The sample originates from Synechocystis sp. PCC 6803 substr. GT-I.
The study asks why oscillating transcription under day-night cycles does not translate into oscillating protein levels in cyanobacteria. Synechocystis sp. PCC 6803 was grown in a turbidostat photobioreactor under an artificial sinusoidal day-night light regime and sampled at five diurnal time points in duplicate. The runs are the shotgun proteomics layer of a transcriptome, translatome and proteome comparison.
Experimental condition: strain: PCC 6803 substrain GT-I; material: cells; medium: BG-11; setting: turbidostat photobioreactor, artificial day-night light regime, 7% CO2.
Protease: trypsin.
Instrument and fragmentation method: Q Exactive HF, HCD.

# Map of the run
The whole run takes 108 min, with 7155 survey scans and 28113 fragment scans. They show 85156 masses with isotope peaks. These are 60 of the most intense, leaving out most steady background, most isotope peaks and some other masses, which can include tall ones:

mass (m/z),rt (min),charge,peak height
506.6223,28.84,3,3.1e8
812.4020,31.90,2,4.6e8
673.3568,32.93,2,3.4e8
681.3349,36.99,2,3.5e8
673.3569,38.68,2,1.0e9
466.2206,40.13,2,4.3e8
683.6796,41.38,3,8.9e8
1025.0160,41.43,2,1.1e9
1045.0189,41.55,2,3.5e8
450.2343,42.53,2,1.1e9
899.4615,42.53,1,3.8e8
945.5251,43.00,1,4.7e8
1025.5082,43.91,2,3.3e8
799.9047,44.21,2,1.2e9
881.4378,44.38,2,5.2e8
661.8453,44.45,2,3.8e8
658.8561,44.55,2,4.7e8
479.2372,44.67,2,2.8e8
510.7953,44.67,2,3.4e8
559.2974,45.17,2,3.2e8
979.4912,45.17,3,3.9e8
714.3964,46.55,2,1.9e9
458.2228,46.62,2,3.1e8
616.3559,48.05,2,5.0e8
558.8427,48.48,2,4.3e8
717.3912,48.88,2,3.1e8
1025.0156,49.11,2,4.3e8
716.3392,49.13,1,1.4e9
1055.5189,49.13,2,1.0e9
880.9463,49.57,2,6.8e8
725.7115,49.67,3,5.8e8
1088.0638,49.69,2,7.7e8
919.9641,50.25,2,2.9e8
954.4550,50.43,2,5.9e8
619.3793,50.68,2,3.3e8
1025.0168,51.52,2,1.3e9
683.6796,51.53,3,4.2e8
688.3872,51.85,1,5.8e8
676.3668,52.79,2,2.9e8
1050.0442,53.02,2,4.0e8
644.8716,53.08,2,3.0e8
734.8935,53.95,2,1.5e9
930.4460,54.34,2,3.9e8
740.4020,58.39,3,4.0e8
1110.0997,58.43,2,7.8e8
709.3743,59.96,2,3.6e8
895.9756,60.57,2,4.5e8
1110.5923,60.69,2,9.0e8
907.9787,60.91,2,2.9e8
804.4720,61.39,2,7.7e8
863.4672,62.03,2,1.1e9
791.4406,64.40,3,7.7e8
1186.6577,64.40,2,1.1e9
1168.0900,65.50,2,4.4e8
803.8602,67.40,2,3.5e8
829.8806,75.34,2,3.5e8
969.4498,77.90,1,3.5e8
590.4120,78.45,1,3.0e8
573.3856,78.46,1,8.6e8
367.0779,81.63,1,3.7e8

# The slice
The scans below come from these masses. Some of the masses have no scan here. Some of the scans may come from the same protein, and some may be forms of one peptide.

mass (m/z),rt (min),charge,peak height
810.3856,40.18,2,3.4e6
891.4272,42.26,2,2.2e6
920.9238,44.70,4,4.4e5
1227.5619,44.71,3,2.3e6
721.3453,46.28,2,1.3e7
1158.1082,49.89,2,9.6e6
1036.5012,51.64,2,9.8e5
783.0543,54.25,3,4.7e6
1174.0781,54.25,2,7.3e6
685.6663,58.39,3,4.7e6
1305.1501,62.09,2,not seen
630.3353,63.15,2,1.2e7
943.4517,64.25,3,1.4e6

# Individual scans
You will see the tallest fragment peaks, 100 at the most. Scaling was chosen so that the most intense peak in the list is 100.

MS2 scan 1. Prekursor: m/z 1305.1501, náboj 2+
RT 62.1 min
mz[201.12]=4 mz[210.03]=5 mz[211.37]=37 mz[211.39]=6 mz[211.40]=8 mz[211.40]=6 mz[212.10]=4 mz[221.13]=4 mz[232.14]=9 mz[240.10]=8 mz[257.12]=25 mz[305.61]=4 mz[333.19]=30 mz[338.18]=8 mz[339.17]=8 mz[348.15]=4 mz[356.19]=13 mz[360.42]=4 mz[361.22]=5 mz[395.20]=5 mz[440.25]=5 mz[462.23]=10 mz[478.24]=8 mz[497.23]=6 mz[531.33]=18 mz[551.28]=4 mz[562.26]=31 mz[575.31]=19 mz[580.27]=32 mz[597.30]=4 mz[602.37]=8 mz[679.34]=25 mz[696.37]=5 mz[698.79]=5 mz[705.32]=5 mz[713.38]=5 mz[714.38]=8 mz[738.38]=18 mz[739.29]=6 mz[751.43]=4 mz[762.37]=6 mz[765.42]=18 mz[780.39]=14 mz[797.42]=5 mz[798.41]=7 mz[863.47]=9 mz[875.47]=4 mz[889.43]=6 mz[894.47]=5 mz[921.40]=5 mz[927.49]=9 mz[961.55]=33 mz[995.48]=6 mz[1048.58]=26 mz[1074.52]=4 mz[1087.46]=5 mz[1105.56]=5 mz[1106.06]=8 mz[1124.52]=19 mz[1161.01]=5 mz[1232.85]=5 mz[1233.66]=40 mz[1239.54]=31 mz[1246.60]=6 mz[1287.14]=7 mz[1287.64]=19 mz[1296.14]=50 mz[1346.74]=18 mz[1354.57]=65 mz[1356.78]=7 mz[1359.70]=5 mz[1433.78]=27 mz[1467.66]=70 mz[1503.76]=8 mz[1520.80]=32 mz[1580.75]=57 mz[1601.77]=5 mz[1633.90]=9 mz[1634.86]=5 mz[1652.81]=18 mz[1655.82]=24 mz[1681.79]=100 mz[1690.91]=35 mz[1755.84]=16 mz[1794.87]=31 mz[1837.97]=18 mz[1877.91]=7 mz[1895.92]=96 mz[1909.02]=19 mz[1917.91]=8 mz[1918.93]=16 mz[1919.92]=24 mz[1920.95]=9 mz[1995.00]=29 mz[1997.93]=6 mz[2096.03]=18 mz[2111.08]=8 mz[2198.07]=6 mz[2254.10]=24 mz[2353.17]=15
Fragment annotation:
1681.79  y14
1895.92  y16
1467.66  y12
1354.57  y11
1580.75  y13
1296.14  p-18^2
1239.54  y10
1794.87  y15
333.19  y3
1995.00  y17
257.12  b2
2254.10  y20
1124.52  y9
575.31  y5
738.38  y6
2096.03  y18
2353.17  y21
356.19  b3
462.23  y4
232.14  y2
714.38  b7
338.18  b3-18
339.17  b3-17
240.10  b2-17
1877.91  y16-18
798.41  b8-17
995.48  y8
889.43  y15-17^2
497.23  b5-17
395.20  b4-18
696.37  b7-18
797.42  b8-18
201.12  int TV
597.30  b6-18
Candidate peptides:
  QQVGTTVTLTLLDDEQEYLETGR 99%
Protein: Heat shock protein (htpG, P74702)

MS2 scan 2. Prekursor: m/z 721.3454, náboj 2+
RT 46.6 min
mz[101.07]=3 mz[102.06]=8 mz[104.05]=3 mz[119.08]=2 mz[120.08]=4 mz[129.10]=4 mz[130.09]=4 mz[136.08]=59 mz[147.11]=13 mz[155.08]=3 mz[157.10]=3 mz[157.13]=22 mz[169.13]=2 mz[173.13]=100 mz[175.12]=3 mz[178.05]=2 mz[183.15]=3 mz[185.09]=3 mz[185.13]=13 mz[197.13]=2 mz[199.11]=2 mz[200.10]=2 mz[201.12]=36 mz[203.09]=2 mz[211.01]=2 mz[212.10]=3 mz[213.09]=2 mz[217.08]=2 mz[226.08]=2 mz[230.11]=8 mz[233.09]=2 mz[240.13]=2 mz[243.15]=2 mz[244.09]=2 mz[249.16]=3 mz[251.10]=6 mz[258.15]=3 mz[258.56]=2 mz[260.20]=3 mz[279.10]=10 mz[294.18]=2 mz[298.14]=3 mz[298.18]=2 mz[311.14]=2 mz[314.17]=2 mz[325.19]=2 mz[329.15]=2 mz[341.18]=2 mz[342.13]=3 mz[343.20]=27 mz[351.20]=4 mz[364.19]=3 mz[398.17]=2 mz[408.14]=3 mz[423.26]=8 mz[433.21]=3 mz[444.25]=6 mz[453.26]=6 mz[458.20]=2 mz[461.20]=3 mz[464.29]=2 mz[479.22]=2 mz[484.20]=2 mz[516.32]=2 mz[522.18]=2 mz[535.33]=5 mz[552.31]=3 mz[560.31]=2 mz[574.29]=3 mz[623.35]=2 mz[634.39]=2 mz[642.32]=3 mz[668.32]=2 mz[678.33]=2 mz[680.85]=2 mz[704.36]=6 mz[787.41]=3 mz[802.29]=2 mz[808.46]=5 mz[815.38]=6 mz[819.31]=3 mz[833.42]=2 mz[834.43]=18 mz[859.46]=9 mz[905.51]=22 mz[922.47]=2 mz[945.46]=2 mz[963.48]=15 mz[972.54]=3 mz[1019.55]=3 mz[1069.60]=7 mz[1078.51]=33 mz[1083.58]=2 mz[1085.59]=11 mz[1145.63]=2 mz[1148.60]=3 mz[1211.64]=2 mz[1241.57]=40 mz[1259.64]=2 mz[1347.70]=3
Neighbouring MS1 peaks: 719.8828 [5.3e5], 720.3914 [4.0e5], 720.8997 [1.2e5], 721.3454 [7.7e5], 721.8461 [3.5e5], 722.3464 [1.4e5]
Fragment annotation:
173.13  a2
136.08  imm(Y)
1241.57  y10
201.12  b2
1078.51  y9
834.43  y7
963.48  y8
147.11  y1
279.10  int YD
102.06  imm(E)
423.26  y3
251.10  int YD-28
130.09  y1-17
129.10  y1-18
298.14  int PAE
408.14  int YDE
260.20  y2
212.10  int NP
364.19  b3
574.29  int PAEYL
552.31  y4
461.20  b4-18
945.46  y8-18
522.18  int YDEN
479.22  b4
244.09  int EN
226.08  int EN-18
Candidate peptides:
  SLYDENPAEYLK 99%
Protein: Heat shock protein (htpG, P74702)

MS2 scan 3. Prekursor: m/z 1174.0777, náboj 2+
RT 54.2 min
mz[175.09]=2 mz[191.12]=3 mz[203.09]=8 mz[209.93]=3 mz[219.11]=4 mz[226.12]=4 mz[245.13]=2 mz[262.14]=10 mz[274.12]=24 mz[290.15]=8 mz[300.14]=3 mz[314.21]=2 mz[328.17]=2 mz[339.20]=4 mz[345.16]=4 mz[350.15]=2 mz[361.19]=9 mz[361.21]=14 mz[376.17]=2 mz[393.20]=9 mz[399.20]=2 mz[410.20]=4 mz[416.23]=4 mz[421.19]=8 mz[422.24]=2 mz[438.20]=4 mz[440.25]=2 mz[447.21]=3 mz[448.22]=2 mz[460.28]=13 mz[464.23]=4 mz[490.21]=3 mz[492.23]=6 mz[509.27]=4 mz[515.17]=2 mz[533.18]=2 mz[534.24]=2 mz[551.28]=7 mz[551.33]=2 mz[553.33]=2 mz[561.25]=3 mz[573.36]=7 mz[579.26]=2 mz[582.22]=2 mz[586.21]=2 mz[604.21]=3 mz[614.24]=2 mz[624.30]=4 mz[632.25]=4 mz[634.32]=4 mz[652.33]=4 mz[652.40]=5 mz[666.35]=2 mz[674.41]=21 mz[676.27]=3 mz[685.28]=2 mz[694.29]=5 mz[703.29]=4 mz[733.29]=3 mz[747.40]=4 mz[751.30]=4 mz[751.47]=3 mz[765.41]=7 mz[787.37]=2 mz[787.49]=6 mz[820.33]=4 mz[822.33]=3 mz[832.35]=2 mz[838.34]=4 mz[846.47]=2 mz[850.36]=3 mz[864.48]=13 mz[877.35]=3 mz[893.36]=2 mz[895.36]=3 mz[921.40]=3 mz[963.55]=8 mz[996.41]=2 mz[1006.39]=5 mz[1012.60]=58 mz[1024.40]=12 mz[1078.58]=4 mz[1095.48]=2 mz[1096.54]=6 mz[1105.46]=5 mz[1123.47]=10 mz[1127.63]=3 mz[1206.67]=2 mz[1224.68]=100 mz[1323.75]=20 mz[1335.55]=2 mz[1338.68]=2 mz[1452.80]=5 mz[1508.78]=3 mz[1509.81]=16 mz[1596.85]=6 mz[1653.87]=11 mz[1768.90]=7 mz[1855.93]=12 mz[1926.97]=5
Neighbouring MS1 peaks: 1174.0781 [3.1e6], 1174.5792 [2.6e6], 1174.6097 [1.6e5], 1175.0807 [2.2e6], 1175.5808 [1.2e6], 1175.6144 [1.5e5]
Fragment annotation:
1224.68  y11
1012.60  y9
274.12  b3
674.41  y6
1323.75  y12
1509.81  y14
361.21  y3
460.28  y4
1024.40  b11
1855.93  y18
1653.87  y16
262.14  y2
1123.47  b12
361.19  int AAFA
393.20  a4
421.19  b4
203.09  b2
290.15  int AAF
551.28  int PDPQI
1768.90  y17
573.36  y5
1596.85  y15
787.49  y7
492.23  b5
1006.39  b11-18
694.29  b7
1105.46  b12-18
652.40  int PQITLV
1452.80  y13
1926.97  y19
219.11  int AF
339.20  int PQI
438.20  int PDPQ
838.34  b9
464.23  a5
820.33  b9-18
226.12  int PQ
652.33  int PDPQIT
877.35  b10-18
895.36  b10
561.25  b6-18
191.12  int AF-28
1127.63  y10
676.27  b7-18
579.26  b6
553.33  int PQITL
1206.67  y11-18
175.09  a2
314.21  int TLV
1095.48  a12
1335.55  b14
440.25  int PQIT
996.41  a11
Candidate peptides:
  MAAFASDGSGEVPDPQITLVVDK 99%
Protein: Heat shock protein (htpG, P74702)

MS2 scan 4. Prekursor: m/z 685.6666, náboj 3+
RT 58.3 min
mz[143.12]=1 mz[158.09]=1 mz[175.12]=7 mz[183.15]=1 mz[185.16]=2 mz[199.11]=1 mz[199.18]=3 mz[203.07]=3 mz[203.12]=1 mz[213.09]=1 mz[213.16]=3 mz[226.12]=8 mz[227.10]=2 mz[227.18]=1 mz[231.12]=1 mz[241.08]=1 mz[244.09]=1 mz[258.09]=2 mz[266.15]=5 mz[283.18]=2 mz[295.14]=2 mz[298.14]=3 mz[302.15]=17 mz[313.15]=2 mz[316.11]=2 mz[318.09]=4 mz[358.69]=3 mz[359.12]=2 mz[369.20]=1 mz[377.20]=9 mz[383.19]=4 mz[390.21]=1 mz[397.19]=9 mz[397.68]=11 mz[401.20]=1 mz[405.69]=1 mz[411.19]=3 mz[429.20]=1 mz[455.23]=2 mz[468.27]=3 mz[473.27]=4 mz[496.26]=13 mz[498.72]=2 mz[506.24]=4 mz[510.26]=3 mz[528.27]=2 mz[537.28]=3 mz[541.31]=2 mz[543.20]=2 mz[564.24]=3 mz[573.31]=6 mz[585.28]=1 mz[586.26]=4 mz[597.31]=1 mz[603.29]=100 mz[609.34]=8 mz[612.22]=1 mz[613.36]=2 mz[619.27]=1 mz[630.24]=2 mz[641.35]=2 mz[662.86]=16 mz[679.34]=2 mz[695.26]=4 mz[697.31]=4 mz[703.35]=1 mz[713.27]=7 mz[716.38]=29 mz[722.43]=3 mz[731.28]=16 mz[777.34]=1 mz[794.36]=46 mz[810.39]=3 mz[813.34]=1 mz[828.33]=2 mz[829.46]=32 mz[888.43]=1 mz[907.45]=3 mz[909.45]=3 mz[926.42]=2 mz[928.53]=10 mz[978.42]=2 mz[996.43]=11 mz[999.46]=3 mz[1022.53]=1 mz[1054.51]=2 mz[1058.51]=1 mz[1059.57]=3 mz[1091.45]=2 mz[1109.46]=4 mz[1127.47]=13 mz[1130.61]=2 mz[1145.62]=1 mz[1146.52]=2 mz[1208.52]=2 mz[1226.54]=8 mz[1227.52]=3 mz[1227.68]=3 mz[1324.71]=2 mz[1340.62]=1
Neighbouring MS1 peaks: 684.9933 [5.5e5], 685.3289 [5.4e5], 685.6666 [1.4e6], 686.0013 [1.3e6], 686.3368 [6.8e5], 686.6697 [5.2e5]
Fragment annotation:
603.29  y5
829.46  y7
716.38  y6
302.15  y5^2
662.86  y12^2
731.28  b7
1127.47  b11
496.26  int PPAMV
996.43  b10
928.53  y8
377.20  y3
397.19  int PPAM
609.34  int PPAMVL
226.12  int PQ
1226.54  b12
175.12  y1
713.27  b7-18
266.15  int PPA
1109.46  b11-18
318.09  b3
383.19  int STPP
506.24  y4
586.26  y5-17
199.18  int LL-28
213.16  int VL
358.69  y6^2
298.14  int PEA
1059.57  y9
203.07  b2
978.42  b10-18
543.20  b5
1208.52  b12-18
630.24  b6
227.10  int PE
1130.61  y10
185.16  int VL-28
828.33  b8
313.15  int PQS
1324.71  y12
295.14  int PQS-18
203.12  int MV-28
231.12  int MV
612.22  b6-18
158.09  y1-17
585.28  y5-18
227.18  int LL
213.09  int DP
199.11  int TP
Candidate peptides:
  SDDPQSTPPAMVLLPEAMR 99%
Protein: Heat shock protein (htpG, P74702)

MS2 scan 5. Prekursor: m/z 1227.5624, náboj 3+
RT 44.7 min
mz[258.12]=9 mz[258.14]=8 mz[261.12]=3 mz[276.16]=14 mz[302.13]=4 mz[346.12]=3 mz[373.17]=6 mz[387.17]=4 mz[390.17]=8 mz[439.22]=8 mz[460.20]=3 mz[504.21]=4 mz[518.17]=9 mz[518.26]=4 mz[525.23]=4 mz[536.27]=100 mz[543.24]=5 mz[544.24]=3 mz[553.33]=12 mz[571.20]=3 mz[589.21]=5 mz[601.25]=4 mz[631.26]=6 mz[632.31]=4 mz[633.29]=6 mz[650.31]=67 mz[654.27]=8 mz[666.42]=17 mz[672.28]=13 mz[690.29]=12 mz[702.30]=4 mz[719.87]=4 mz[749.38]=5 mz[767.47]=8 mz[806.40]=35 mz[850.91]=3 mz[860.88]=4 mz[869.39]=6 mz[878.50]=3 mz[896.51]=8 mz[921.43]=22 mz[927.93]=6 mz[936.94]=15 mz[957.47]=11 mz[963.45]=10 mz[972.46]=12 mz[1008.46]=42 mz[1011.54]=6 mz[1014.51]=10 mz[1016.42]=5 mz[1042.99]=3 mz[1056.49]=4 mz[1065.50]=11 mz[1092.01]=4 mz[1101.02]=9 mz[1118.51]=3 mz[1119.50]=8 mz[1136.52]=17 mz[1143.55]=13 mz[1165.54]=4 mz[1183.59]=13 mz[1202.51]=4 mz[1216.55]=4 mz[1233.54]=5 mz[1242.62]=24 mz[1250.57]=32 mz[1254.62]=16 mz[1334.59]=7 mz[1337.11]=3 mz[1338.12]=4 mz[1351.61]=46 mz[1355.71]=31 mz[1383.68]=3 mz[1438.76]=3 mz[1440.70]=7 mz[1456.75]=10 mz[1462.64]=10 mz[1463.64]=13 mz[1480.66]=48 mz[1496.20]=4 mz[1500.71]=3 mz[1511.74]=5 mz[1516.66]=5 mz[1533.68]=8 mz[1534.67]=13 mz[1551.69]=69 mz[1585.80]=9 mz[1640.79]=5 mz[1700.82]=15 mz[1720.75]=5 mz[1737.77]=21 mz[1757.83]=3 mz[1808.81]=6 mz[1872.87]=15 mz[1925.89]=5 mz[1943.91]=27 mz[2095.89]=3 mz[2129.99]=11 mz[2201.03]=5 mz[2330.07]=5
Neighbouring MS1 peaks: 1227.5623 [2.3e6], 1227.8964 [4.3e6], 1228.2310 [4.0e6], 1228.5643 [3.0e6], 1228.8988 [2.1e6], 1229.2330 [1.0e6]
Fragment annotation:
536.27  y4
1551.69  y14
650.31  y5
1480.66  y13
1351.61  y12
1008.46  y9
806.40  y7
1250.57  y11
1355.71  b13
1943.91  b19
1242.62  b12
921.43  y8
1737.77  y15
1136.52  y10
666.42  int PKVEVL
1872.87  b18
936.94  b18^2
1700.82  b16
276.16  y2
1143.55  b11
672.28  b7-18
1463.64  y13-17
1534.67  y14-17
972.46  b19^2
690.29  b7
553.33  int PKVEV
1065.50  b20^2
2129.99  b20
963.45  b19-18^2
1462.64  y13-18
1014.51  b10
1456.75  b14
258.12  int AW
1585.80  b15
1101.02  b21^2
1119.50  y10-17
258.14  y2-18
1533.68  y14-18
390.17  int PYE
439.22  y3
1334.59  y12-17
373.17  b4
927.93  b18-18^2
1808.81  y16
869.39  y15^2
633.29  y5-17
2201.03  b21
1720.75  y15-17
2330.07  b22
749.38  y6
1925.89  b19-18
1233.54  y11-17
543.24  b6-18
1056.49  b20-18^2
518.26  y4-18
504.21  int NPYE
632.31  y5-18
302.13  int TAE
387.17  int WAE
860.88  y15-17^2
1165.54  b22^2
1092.01  b21-18^2
1496.20  y27^2
719.87  b14-18^2
460.20  b5
346.12  int TED
1337.11  b25^2
1757.83  b17
1118.51  y10-18
2095.89  y19
850.91  b16^2
261.12  int PY
Candidate peptides:
  ATAESTEPKVEVLTEDGDAWAETNQSDGVNPYEK 99%
Protein: Heat shock protein (htpG, P74702)

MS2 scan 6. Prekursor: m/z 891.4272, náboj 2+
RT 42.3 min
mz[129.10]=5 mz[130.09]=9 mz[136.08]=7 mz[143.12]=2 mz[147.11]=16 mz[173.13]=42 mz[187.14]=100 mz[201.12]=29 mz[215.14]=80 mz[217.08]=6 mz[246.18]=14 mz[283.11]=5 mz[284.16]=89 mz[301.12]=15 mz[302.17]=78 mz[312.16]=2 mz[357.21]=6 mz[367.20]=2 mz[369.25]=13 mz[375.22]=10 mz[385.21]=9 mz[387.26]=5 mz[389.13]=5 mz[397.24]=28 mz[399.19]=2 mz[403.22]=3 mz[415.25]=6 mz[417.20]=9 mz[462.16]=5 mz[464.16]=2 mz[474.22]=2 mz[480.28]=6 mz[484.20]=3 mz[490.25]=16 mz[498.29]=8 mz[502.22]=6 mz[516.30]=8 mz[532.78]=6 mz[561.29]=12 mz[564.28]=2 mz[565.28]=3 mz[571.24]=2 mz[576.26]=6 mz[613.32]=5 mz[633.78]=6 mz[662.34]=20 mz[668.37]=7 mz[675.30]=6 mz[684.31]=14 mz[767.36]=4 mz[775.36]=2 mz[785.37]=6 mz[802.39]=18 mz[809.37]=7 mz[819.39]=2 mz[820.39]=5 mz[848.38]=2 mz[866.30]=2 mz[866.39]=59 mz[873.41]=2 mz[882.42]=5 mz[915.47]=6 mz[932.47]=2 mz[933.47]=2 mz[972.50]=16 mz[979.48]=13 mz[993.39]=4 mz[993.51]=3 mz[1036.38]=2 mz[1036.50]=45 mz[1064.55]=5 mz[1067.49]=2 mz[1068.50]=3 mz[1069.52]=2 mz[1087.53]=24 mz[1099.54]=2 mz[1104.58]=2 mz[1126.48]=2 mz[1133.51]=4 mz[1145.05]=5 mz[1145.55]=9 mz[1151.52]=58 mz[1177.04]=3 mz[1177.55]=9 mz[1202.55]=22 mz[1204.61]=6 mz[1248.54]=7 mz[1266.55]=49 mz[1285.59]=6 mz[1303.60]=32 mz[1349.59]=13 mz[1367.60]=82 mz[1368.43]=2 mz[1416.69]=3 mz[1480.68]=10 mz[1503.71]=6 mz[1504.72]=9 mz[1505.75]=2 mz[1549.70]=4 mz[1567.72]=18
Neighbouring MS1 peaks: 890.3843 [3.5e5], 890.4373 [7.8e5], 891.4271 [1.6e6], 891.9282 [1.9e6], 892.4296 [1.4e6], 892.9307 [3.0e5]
Fragment annotation:
187.14  a2
284.16  b3-18
1367.60  y13
215.14  b2
302.17  b3
866.39  y8
1151.52  y11
1266.55  y12
1036.50  y10
173.13  int LS-28
1303.60  y13-64
201.12  int LS
397.24  b4-18
1087.53  y11-64
1202.55  y12-64
662.34  y6
1567.72  y15
802.39  y8-64
490.25  y4
972.50  y10-64
147.11  y1
246.18  y2
684.31  y13^2
979.48  y9
1349.59  y13-18
561.29  y5
375.22  y3
1480.68  y14
1504.72  y15-64 13C
417.20  int SITD
130.09  y1-17
516.30  b5
498.29  b5-18
1248.54  y12-18
809.37  y7
357.21  y3-18
785.37  b8-18
675.30  y13-18^2
915.47  y9-64
576.26  y11^2
633.78  y12^2
415.25  b4
1503.71  y15-64
217.08  int TD
387.26  a4
882.42  p-18^2
129.10  y1-18
613.32  b6-18
389.13  int TDN[+0.9840]G
1133.51  y11-18
1549.70  y15-18
1416.69  y14-64
775.36  y15-18^2
848.38  y8-18
Candidate peptides:
  TLSITDN[+0.9840]GIGM[+15.9949]TADEVK 99%
Protein: Heat shock protein (htpG, P74702)

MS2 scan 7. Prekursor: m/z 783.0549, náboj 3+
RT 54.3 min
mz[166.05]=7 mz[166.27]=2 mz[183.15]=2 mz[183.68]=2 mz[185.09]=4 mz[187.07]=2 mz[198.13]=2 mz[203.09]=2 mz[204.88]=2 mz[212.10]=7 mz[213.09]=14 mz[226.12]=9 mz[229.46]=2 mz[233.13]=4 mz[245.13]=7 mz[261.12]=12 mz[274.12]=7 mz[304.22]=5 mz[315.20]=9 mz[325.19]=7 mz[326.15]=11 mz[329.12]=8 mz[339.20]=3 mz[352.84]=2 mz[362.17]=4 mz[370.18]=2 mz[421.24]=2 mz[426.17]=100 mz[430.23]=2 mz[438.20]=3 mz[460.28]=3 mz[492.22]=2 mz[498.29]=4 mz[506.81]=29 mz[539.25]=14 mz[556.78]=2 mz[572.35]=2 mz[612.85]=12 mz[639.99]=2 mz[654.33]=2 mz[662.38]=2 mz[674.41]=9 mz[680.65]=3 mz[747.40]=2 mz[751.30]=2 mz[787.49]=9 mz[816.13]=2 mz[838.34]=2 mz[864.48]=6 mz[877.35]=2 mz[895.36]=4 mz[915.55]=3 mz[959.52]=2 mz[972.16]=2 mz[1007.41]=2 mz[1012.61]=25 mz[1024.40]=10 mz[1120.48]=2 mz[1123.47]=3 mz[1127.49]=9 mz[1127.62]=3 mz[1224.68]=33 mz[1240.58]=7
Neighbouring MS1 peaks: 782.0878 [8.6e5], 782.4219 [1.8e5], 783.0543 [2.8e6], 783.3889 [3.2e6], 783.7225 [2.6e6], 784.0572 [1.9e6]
Same neutral mass as scan 3, at another charge and at about the same time. Shared peaks include that scan's b11, b12, y4, y6, y7, y9, y10 and y11.
Fragment annotation:
1224.68  y11
506.81  y9^2
1012.61  y9
612.85  y11^2
1024.40  b11
674.41  y6
787.49  y7
274.12  b3
895.36  b10
498.29  y9-17^2
915.55  y8
1123.47  b12
339.20  int PQI
1127.62  y10
460.28  y4
438.20  int PDPQ
838.34  b9
751.30  b8
203.09  b2
877.35  b10-18
662.38  y12^2
492.22  b5
Candidate peptides:
  MAAFASDGSGEVPDPQITLVVDK 99%
Protein: Heat shock protein (htpG, P74702)

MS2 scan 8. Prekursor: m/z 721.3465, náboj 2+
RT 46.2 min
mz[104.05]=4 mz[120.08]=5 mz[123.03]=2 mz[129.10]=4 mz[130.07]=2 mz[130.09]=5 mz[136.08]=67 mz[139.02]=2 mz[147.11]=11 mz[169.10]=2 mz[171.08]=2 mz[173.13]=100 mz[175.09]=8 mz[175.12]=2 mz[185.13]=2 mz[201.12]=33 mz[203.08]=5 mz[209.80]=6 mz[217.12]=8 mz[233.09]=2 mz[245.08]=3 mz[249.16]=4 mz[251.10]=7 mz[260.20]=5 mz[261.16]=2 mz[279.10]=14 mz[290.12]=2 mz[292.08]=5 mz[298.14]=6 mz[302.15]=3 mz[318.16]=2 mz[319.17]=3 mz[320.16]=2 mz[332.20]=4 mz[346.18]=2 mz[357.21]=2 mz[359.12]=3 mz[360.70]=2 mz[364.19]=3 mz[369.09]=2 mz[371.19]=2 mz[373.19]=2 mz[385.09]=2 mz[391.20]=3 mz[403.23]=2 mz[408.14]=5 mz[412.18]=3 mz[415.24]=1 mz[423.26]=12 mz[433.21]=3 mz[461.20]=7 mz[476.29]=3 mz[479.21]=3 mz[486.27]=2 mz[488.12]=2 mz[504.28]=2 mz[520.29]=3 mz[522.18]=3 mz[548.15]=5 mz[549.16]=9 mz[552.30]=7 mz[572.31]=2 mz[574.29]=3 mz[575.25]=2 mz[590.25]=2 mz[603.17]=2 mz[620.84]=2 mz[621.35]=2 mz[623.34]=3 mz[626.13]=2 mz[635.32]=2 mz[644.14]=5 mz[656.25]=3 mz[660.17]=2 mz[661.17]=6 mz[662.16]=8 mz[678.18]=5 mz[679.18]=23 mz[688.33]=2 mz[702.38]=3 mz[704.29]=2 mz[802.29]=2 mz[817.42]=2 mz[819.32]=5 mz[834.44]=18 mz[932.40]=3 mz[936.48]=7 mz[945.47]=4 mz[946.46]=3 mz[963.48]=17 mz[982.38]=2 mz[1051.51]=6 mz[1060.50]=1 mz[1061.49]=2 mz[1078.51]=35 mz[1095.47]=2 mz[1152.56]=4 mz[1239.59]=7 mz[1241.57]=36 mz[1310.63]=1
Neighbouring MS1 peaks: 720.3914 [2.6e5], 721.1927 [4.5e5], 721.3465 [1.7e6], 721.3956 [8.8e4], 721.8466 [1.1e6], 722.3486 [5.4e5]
The same precursor as scan 2 and at about the same time. Recurring here: scan 2's y1, y2, y3, y4, y7, y8, y9 and y10.
Fragment annotation:
173.13  a2
136.08  imm(Y)
1241.57  y10
1078.51  y9
201.12  b2
834.44  y7
963.48  y8
279.10  int YD
423.26  y3
147.11  y1
552.30  y4
461.20  b4-18
251.10  int YD-28
298.14  int PAE
260.20  y2
130.09  y1-17
408.14  int YDE
129.10  y1-18
945.47  y8-18
245.08  int DE
479.21  b4
623.34  y5
702.38  y6-18
359.12  int DEN
522.18  int YDEN
574.29  int PAEYL
364.19  b3
412.18  int ENPA
360.70  y6^2
590.25  b5-18
704.29  b6-18
1061.49  y9-17
817.42  y7-17
346.18  b3-18
169.10  int PA
1060.50  y9-18
Candidate peptides:
  SLYDENPAEYLK 99%
Protein: Heat shock protein (htpG, P74702)

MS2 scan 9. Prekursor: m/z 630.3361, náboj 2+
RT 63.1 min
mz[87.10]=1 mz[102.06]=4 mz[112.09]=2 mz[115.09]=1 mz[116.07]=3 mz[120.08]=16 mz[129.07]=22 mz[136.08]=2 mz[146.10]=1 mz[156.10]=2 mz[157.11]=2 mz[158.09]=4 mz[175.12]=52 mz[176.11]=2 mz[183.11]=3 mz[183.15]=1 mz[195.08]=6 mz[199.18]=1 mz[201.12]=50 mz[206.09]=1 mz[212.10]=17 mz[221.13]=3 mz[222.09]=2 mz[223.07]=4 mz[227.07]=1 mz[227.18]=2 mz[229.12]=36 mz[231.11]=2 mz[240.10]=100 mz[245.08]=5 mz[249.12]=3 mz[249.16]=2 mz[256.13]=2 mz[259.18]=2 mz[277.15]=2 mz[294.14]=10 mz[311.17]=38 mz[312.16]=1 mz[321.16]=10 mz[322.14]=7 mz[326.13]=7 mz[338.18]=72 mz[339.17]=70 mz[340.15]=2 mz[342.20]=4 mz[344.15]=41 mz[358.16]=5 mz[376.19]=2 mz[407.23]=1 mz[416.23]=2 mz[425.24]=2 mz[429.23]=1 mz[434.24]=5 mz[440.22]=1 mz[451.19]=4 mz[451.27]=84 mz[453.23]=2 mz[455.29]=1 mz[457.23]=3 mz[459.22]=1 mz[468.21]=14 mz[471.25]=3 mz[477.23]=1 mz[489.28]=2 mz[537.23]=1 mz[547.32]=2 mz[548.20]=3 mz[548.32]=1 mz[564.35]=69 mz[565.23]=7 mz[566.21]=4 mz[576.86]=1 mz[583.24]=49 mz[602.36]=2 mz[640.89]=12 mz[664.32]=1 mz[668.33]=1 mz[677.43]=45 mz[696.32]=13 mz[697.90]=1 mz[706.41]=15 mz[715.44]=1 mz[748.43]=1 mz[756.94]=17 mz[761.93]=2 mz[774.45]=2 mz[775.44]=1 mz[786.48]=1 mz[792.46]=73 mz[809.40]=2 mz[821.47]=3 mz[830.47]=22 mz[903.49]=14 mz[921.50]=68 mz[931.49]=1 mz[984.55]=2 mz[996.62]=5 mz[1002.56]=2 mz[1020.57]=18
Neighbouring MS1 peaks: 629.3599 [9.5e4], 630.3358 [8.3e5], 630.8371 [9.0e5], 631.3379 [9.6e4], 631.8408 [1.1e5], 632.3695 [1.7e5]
Fragment annotation:
240.10  b2
451.27  y3
792.46  y6
338.18  y2
339.17  b3
564.35  y4
921.50  y7
175.12  y1
201.12  int VE-28
583.24  b5
677.43  y5
344.15  int VED
311.17  a3
229.12  int VE
1020.57  y8
212.10  a2
903.49  y7-18
468.21  b4
696.32  b6
321.16  b3-18
322.14  b3-17
326.13  int VED-18
565.23  b5-18
358.16  int EDL
245.08  int ED
434.24  y3-17
566.21  b5-17
102.06  imm(E)
223.07  b2-17
342.20  int DLL
158.09  y1-17
457.23  int VEDL
471.25  int EDLL
136.08  imm(Y)
277.15  int LY
227.18  int LL
809.40  b7
249.16  int LY-28
547.32  y4-17
1002.56  y8-18
340.15  int EDL-18
222.09  b2-18
112.09  imm(R-17)
157.11  y1-18
774.45  y6-18
668.33  a6
199.18  int LL-28
440.22  a4
227.07  int ED-18
455.29  int DLLL
Candidate peptides:
  [-17.0265]-QQVEDLLLYR 99%
Protein: Heat shock protein (htpG, P74702)

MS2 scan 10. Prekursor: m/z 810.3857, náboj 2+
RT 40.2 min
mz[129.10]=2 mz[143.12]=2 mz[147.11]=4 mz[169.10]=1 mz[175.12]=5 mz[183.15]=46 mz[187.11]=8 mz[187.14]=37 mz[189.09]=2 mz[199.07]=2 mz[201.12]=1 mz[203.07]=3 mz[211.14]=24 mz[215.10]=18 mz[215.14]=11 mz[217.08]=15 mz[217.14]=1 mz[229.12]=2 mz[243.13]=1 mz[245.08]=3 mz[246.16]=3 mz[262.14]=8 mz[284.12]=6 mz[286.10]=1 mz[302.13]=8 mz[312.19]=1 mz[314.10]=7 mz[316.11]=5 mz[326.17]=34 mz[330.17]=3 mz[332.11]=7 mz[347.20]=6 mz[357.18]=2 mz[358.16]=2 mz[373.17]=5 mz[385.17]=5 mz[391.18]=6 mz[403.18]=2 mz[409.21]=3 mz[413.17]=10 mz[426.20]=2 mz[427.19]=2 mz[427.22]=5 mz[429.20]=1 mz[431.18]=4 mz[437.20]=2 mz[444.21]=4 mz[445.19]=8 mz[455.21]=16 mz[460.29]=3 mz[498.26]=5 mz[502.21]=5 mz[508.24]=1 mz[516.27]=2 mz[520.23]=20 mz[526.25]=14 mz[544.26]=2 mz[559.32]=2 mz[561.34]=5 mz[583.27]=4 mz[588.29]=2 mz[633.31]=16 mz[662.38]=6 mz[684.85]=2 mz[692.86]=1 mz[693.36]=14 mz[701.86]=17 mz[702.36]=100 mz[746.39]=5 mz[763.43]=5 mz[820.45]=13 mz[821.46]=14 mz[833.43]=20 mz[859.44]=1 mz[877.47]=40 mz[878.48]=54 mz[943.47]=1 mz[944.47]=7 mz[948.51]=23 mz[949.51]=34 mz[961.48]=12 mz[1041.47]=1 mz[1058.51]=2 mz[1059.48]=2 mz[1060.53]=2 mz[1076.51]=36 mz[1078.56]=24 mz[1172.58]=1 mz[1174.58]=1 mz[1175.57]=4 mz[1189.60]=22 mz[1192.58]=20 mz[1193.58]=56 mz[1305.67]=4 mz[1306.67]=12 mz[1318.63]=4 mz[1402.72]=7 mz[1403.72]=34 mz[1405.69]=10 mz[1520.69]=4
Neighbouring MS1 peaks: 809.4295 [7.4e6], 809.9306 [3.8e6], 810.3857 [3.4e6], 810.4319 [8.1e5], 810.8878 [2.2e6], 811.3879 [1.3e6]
Fragment annotation:
1076.51  y9
1189.60  y10
520.23  y4
833.43  y7
215.10  b2
633.31  y5
526.25  b5-18
961.48  y8
413.17  b4-18
262.14  y2
302.13  b3
445.19  int DSEL
187.11  a2
332.11  int DSE
314.10  int DSE-18
944.47  y8-17
391.18  y3
284.12  b3-18
746.39  y6
502.21  y4-18
373.17  y3-18
431.18  b4
1318.63  y11
147.11  y1
1520.69  y13
444.21  int LDQS
330.17  int SEL
516.27  a5
129.10  y1-18
403.18  a4
544.26  b5
357.18  int LDQ
1059.48  y9-17
1058.51  y9-18
358.16  int ELD
943.47  y8-18
Candidate peptides:
  VDSELDQSLIEEDK 99%
Protein: Heat shock protein (htpG, P74702)
Looks chimeric with: TIPLDEAGGTTTLTAR (2+), giving y1 175.12, b2 215.14, y2 246.16, b3 312.19, y3 347.20, y4 460.29, y5 561.34, y6 662.38, y7 763.43, y8 820.45, y9 877.47, y10 948.51, y12 1192.58, y13 1305.67, y14 1402.72

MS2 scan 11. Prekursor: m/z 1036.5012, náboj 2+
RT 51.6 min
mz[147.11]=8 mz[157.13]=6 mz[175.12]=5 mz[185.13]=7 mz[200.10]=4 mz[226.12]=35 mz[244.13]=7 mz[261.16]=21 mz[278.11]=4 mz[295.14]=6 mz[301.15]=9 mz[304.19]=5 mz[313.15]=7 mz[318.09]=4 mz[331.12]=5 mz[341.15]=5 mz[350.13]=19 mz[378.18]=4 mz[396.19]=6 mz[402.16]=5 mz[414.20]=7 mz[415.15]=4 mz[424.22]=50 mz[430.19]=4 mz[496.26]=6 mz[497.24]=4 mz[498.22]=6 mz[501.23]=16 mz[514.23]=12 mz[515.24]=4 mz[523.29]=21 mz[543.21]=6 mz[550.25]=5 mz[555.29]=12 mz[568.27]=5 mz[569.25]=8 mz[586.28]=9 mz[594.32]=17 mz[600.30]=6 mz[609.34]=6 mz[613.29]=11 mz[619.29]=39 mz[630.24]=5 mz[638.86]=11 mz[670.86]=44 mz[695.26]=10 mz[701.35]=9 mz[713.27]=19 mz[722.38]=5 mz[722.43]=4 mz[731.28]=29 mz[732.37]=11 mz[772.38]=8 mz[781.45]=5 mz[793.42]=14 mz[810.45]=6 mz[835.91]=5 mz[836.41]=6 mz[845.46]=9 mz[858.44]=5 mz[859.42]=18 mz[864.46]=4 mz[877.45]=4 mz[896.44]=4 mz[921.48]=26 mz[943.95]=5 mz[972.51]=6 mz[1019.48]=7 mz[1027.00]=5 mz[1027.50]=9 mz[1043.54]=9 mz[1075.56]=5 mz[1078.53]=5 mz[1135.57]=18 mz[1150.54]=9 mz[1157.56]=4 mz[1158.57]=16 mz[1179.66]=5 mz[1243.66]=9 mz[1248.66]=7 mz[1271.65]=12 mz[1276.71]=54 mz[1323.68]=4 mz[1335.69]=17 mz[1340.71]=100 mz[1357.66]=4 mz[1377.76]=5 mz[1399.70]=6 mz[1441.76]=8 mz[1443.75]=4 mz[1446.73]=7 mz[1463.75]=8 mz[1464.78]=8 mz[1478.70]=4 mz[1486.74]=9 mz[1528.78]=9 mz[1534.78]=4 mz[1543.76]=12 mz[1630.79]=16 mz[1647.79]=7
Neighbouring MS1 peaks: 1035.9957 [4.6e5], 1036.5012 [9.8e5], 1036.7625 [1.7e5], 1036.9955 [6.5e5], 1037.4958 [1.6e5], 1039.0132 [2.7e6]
Fragment annotation:
1340.71  y12
1276.71  y12-64
670.86  y12^2
619.29  y5
731.28  b7
713.27  b7-18
555.29  y5-64
638.86  y12-64^2
732.37  y6
1243.66  y11
1528.78  y14
845.46  y7
1441.76  y13
1464.78  y14-64
313.15  int PQS
414.20  int PQST
295.14  int PQS-18
496.26  int PPAMV
543.21  b5
609.34  int PPAMVL
341.15  int DPQ
1075.56  y9
781.45  y7-64
630.24  b6
1179.66  y11-64
175.12  y1
1377.76  y13-64
318.09  b3
415.15  b4
1323.68  y12-17
877.45  y16^2
Candidate peptides:
  SDDPQSTPPAMVLLPEAM[+15.9949]R with an M+1 precursor 99%
Protein: Heat shock protein (htpG, P74702)

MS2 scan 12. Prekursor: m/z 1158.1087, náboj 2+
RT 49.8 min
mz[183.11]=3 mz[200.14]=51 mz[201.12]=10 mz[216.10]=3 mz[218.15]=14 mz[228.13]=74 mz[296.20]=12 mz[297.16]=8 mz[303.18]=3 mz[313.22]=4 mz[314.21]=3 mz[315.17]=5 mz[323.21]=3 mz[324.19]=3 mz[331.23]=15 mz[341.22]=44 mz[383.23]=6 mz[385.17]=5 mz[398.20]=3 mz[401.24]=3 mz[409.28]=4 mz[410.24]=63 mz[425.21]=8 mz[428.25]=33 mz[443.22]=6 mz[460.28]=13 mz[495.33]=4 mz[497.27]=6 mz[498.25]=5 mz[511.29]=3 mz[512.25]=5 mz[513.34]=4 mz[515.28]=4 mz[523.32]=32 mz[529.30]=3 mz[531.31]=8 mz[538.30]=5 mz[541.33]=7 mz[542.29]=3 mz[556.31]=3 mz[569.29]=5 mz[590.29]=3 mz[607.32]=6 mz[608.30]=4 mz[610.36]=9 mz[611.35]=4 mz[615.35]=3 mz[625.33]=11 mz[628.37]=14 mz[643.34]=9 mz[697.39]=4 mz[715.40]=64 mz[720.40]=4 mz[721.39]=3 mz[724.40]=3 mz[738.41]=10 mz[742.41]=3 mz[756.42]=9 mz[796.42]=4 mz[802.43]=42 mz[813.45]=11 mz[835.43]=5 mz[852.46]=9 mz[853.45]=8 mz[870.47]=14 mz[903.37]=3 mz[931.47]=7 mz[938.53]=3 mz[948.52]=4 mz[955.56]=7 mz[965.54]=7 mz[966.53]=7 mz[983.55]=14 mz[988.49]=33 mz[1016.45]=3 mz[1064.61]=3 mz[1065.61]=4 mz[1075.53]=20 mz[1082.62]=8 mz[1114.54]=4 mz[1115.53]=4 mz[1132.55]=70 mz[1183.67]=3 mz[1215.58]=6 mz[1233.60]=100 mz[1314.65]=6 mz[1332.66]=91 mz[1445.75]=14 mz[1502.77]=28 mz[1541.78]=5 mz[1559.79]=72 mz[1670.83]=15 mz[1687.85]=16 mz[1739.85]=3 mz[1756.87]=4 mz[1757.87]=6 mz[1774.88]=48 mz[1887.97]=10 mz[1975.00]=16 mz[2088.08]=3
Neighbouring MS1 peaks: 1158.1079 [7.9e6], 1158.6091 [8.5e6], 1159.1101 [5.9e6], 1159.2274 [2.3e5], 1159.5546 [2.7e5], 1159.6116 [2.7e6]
Fragment annotation:
1233.60  y13
1332.66  y14
228.13  b2
1559.79  y17
1132.55  y12
715.40  y7
410.24  b4-18
200.14  a2
1774.88  y19
341.22  b3
802.43  y8
988.49  y10
428.25  b4
523.32  b5-18
1502.77  y16
1075.53  y11
1975.00  y21
1687.85  y18
331.23  y3
1670.83  y18-17
983.55  b10
870.47  b9
1445.75  y15
218.15  y2
628.37  b6
460.28  y4
813.45  b8
1887.97  y20
201.12  y2-17
738.41  b7-18
756.42  b7
852.46  b9-18
610.36  b6-18
531.31  y5
1082.62  b11
853.45  b9-17
931.47  y9
541.33  b5
955.56  a10
966.53  b10-17
965.54  b10-18
1215.58  y13-18
1757.87  y19-17
1314.65  y14-18
835.43  y18-18^2
498.25  int PSAEL
1541.78  y17-18
385.17  int PSAE
569.29  int PSAELA
1115.53  y12-17
1756.87  y19-18
1114.54  y12-18
313.22  a3
1065.61  b11-18 13C
796.42  b8-17
513.34  a5
697.39  y7-18
401.24  int LSLS
1064.61  b11-18
2088.08  y22
324.19  b3-17
216.10  int SQ
314.21  y3-17
1183.67  b12
323.21  b3-18
Candidate peptides:
  NILSLSQGGIVTGSGESPSAELAK 99%
Protein: Heat shock protein (htpG, P74702)

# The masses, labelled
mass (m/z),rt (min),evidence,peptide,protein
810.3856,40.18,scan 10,VDSELDQSLIEEDK,htpG
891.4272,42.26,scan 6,TLSITDN[+0.9840]GIGM[+15.9949]TADEVK,htpG
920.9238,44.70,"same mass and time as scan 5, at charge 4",ATAESTEPKVEVLTEDGDAWAETNQSDGVNPYEK,htpG
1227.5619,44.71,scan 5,ATAESTEPKVEVLTEDGDAWAETNQSDGVNPYEK,htpG
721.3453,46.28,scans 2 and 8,SLYDENPAEYLK,htpG
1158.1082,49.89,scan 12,NILSLSQGGIVTGSGESPSAELAK,htpG
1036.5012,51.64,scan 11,SDDPQSTPPAMVLLPEAM[+15.9949]R with an M+1 precursor,htpG
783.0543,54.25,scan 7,MAAFASDGSGEVPDPQITLVVDK,htpG
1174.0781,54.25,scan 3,MAAFASDGSGEVPDPQITLVVDK,htpG
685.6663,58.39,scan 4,SDDPQSTPPAMVLLPEAMR,htpG
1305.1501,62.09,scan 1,QQVGTTVTLTLLDDEQEYLETGR,htpG
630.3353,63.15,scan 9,[-17.0265]-QQVEDLLLYR,htpG
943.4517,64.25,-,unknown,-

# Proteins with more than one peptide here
- Scans 1, 2, 3, 4, 5, 6, 7, 8, 9, 10, 11 and 12: 9 peptides of Heat shock protein (htpG, P74702). These scans cover residues 48-70, 74-90, 165-187, 342-353, 374-383, 388-421, 493-506, 545-563 and 596-619 of its 658 residues.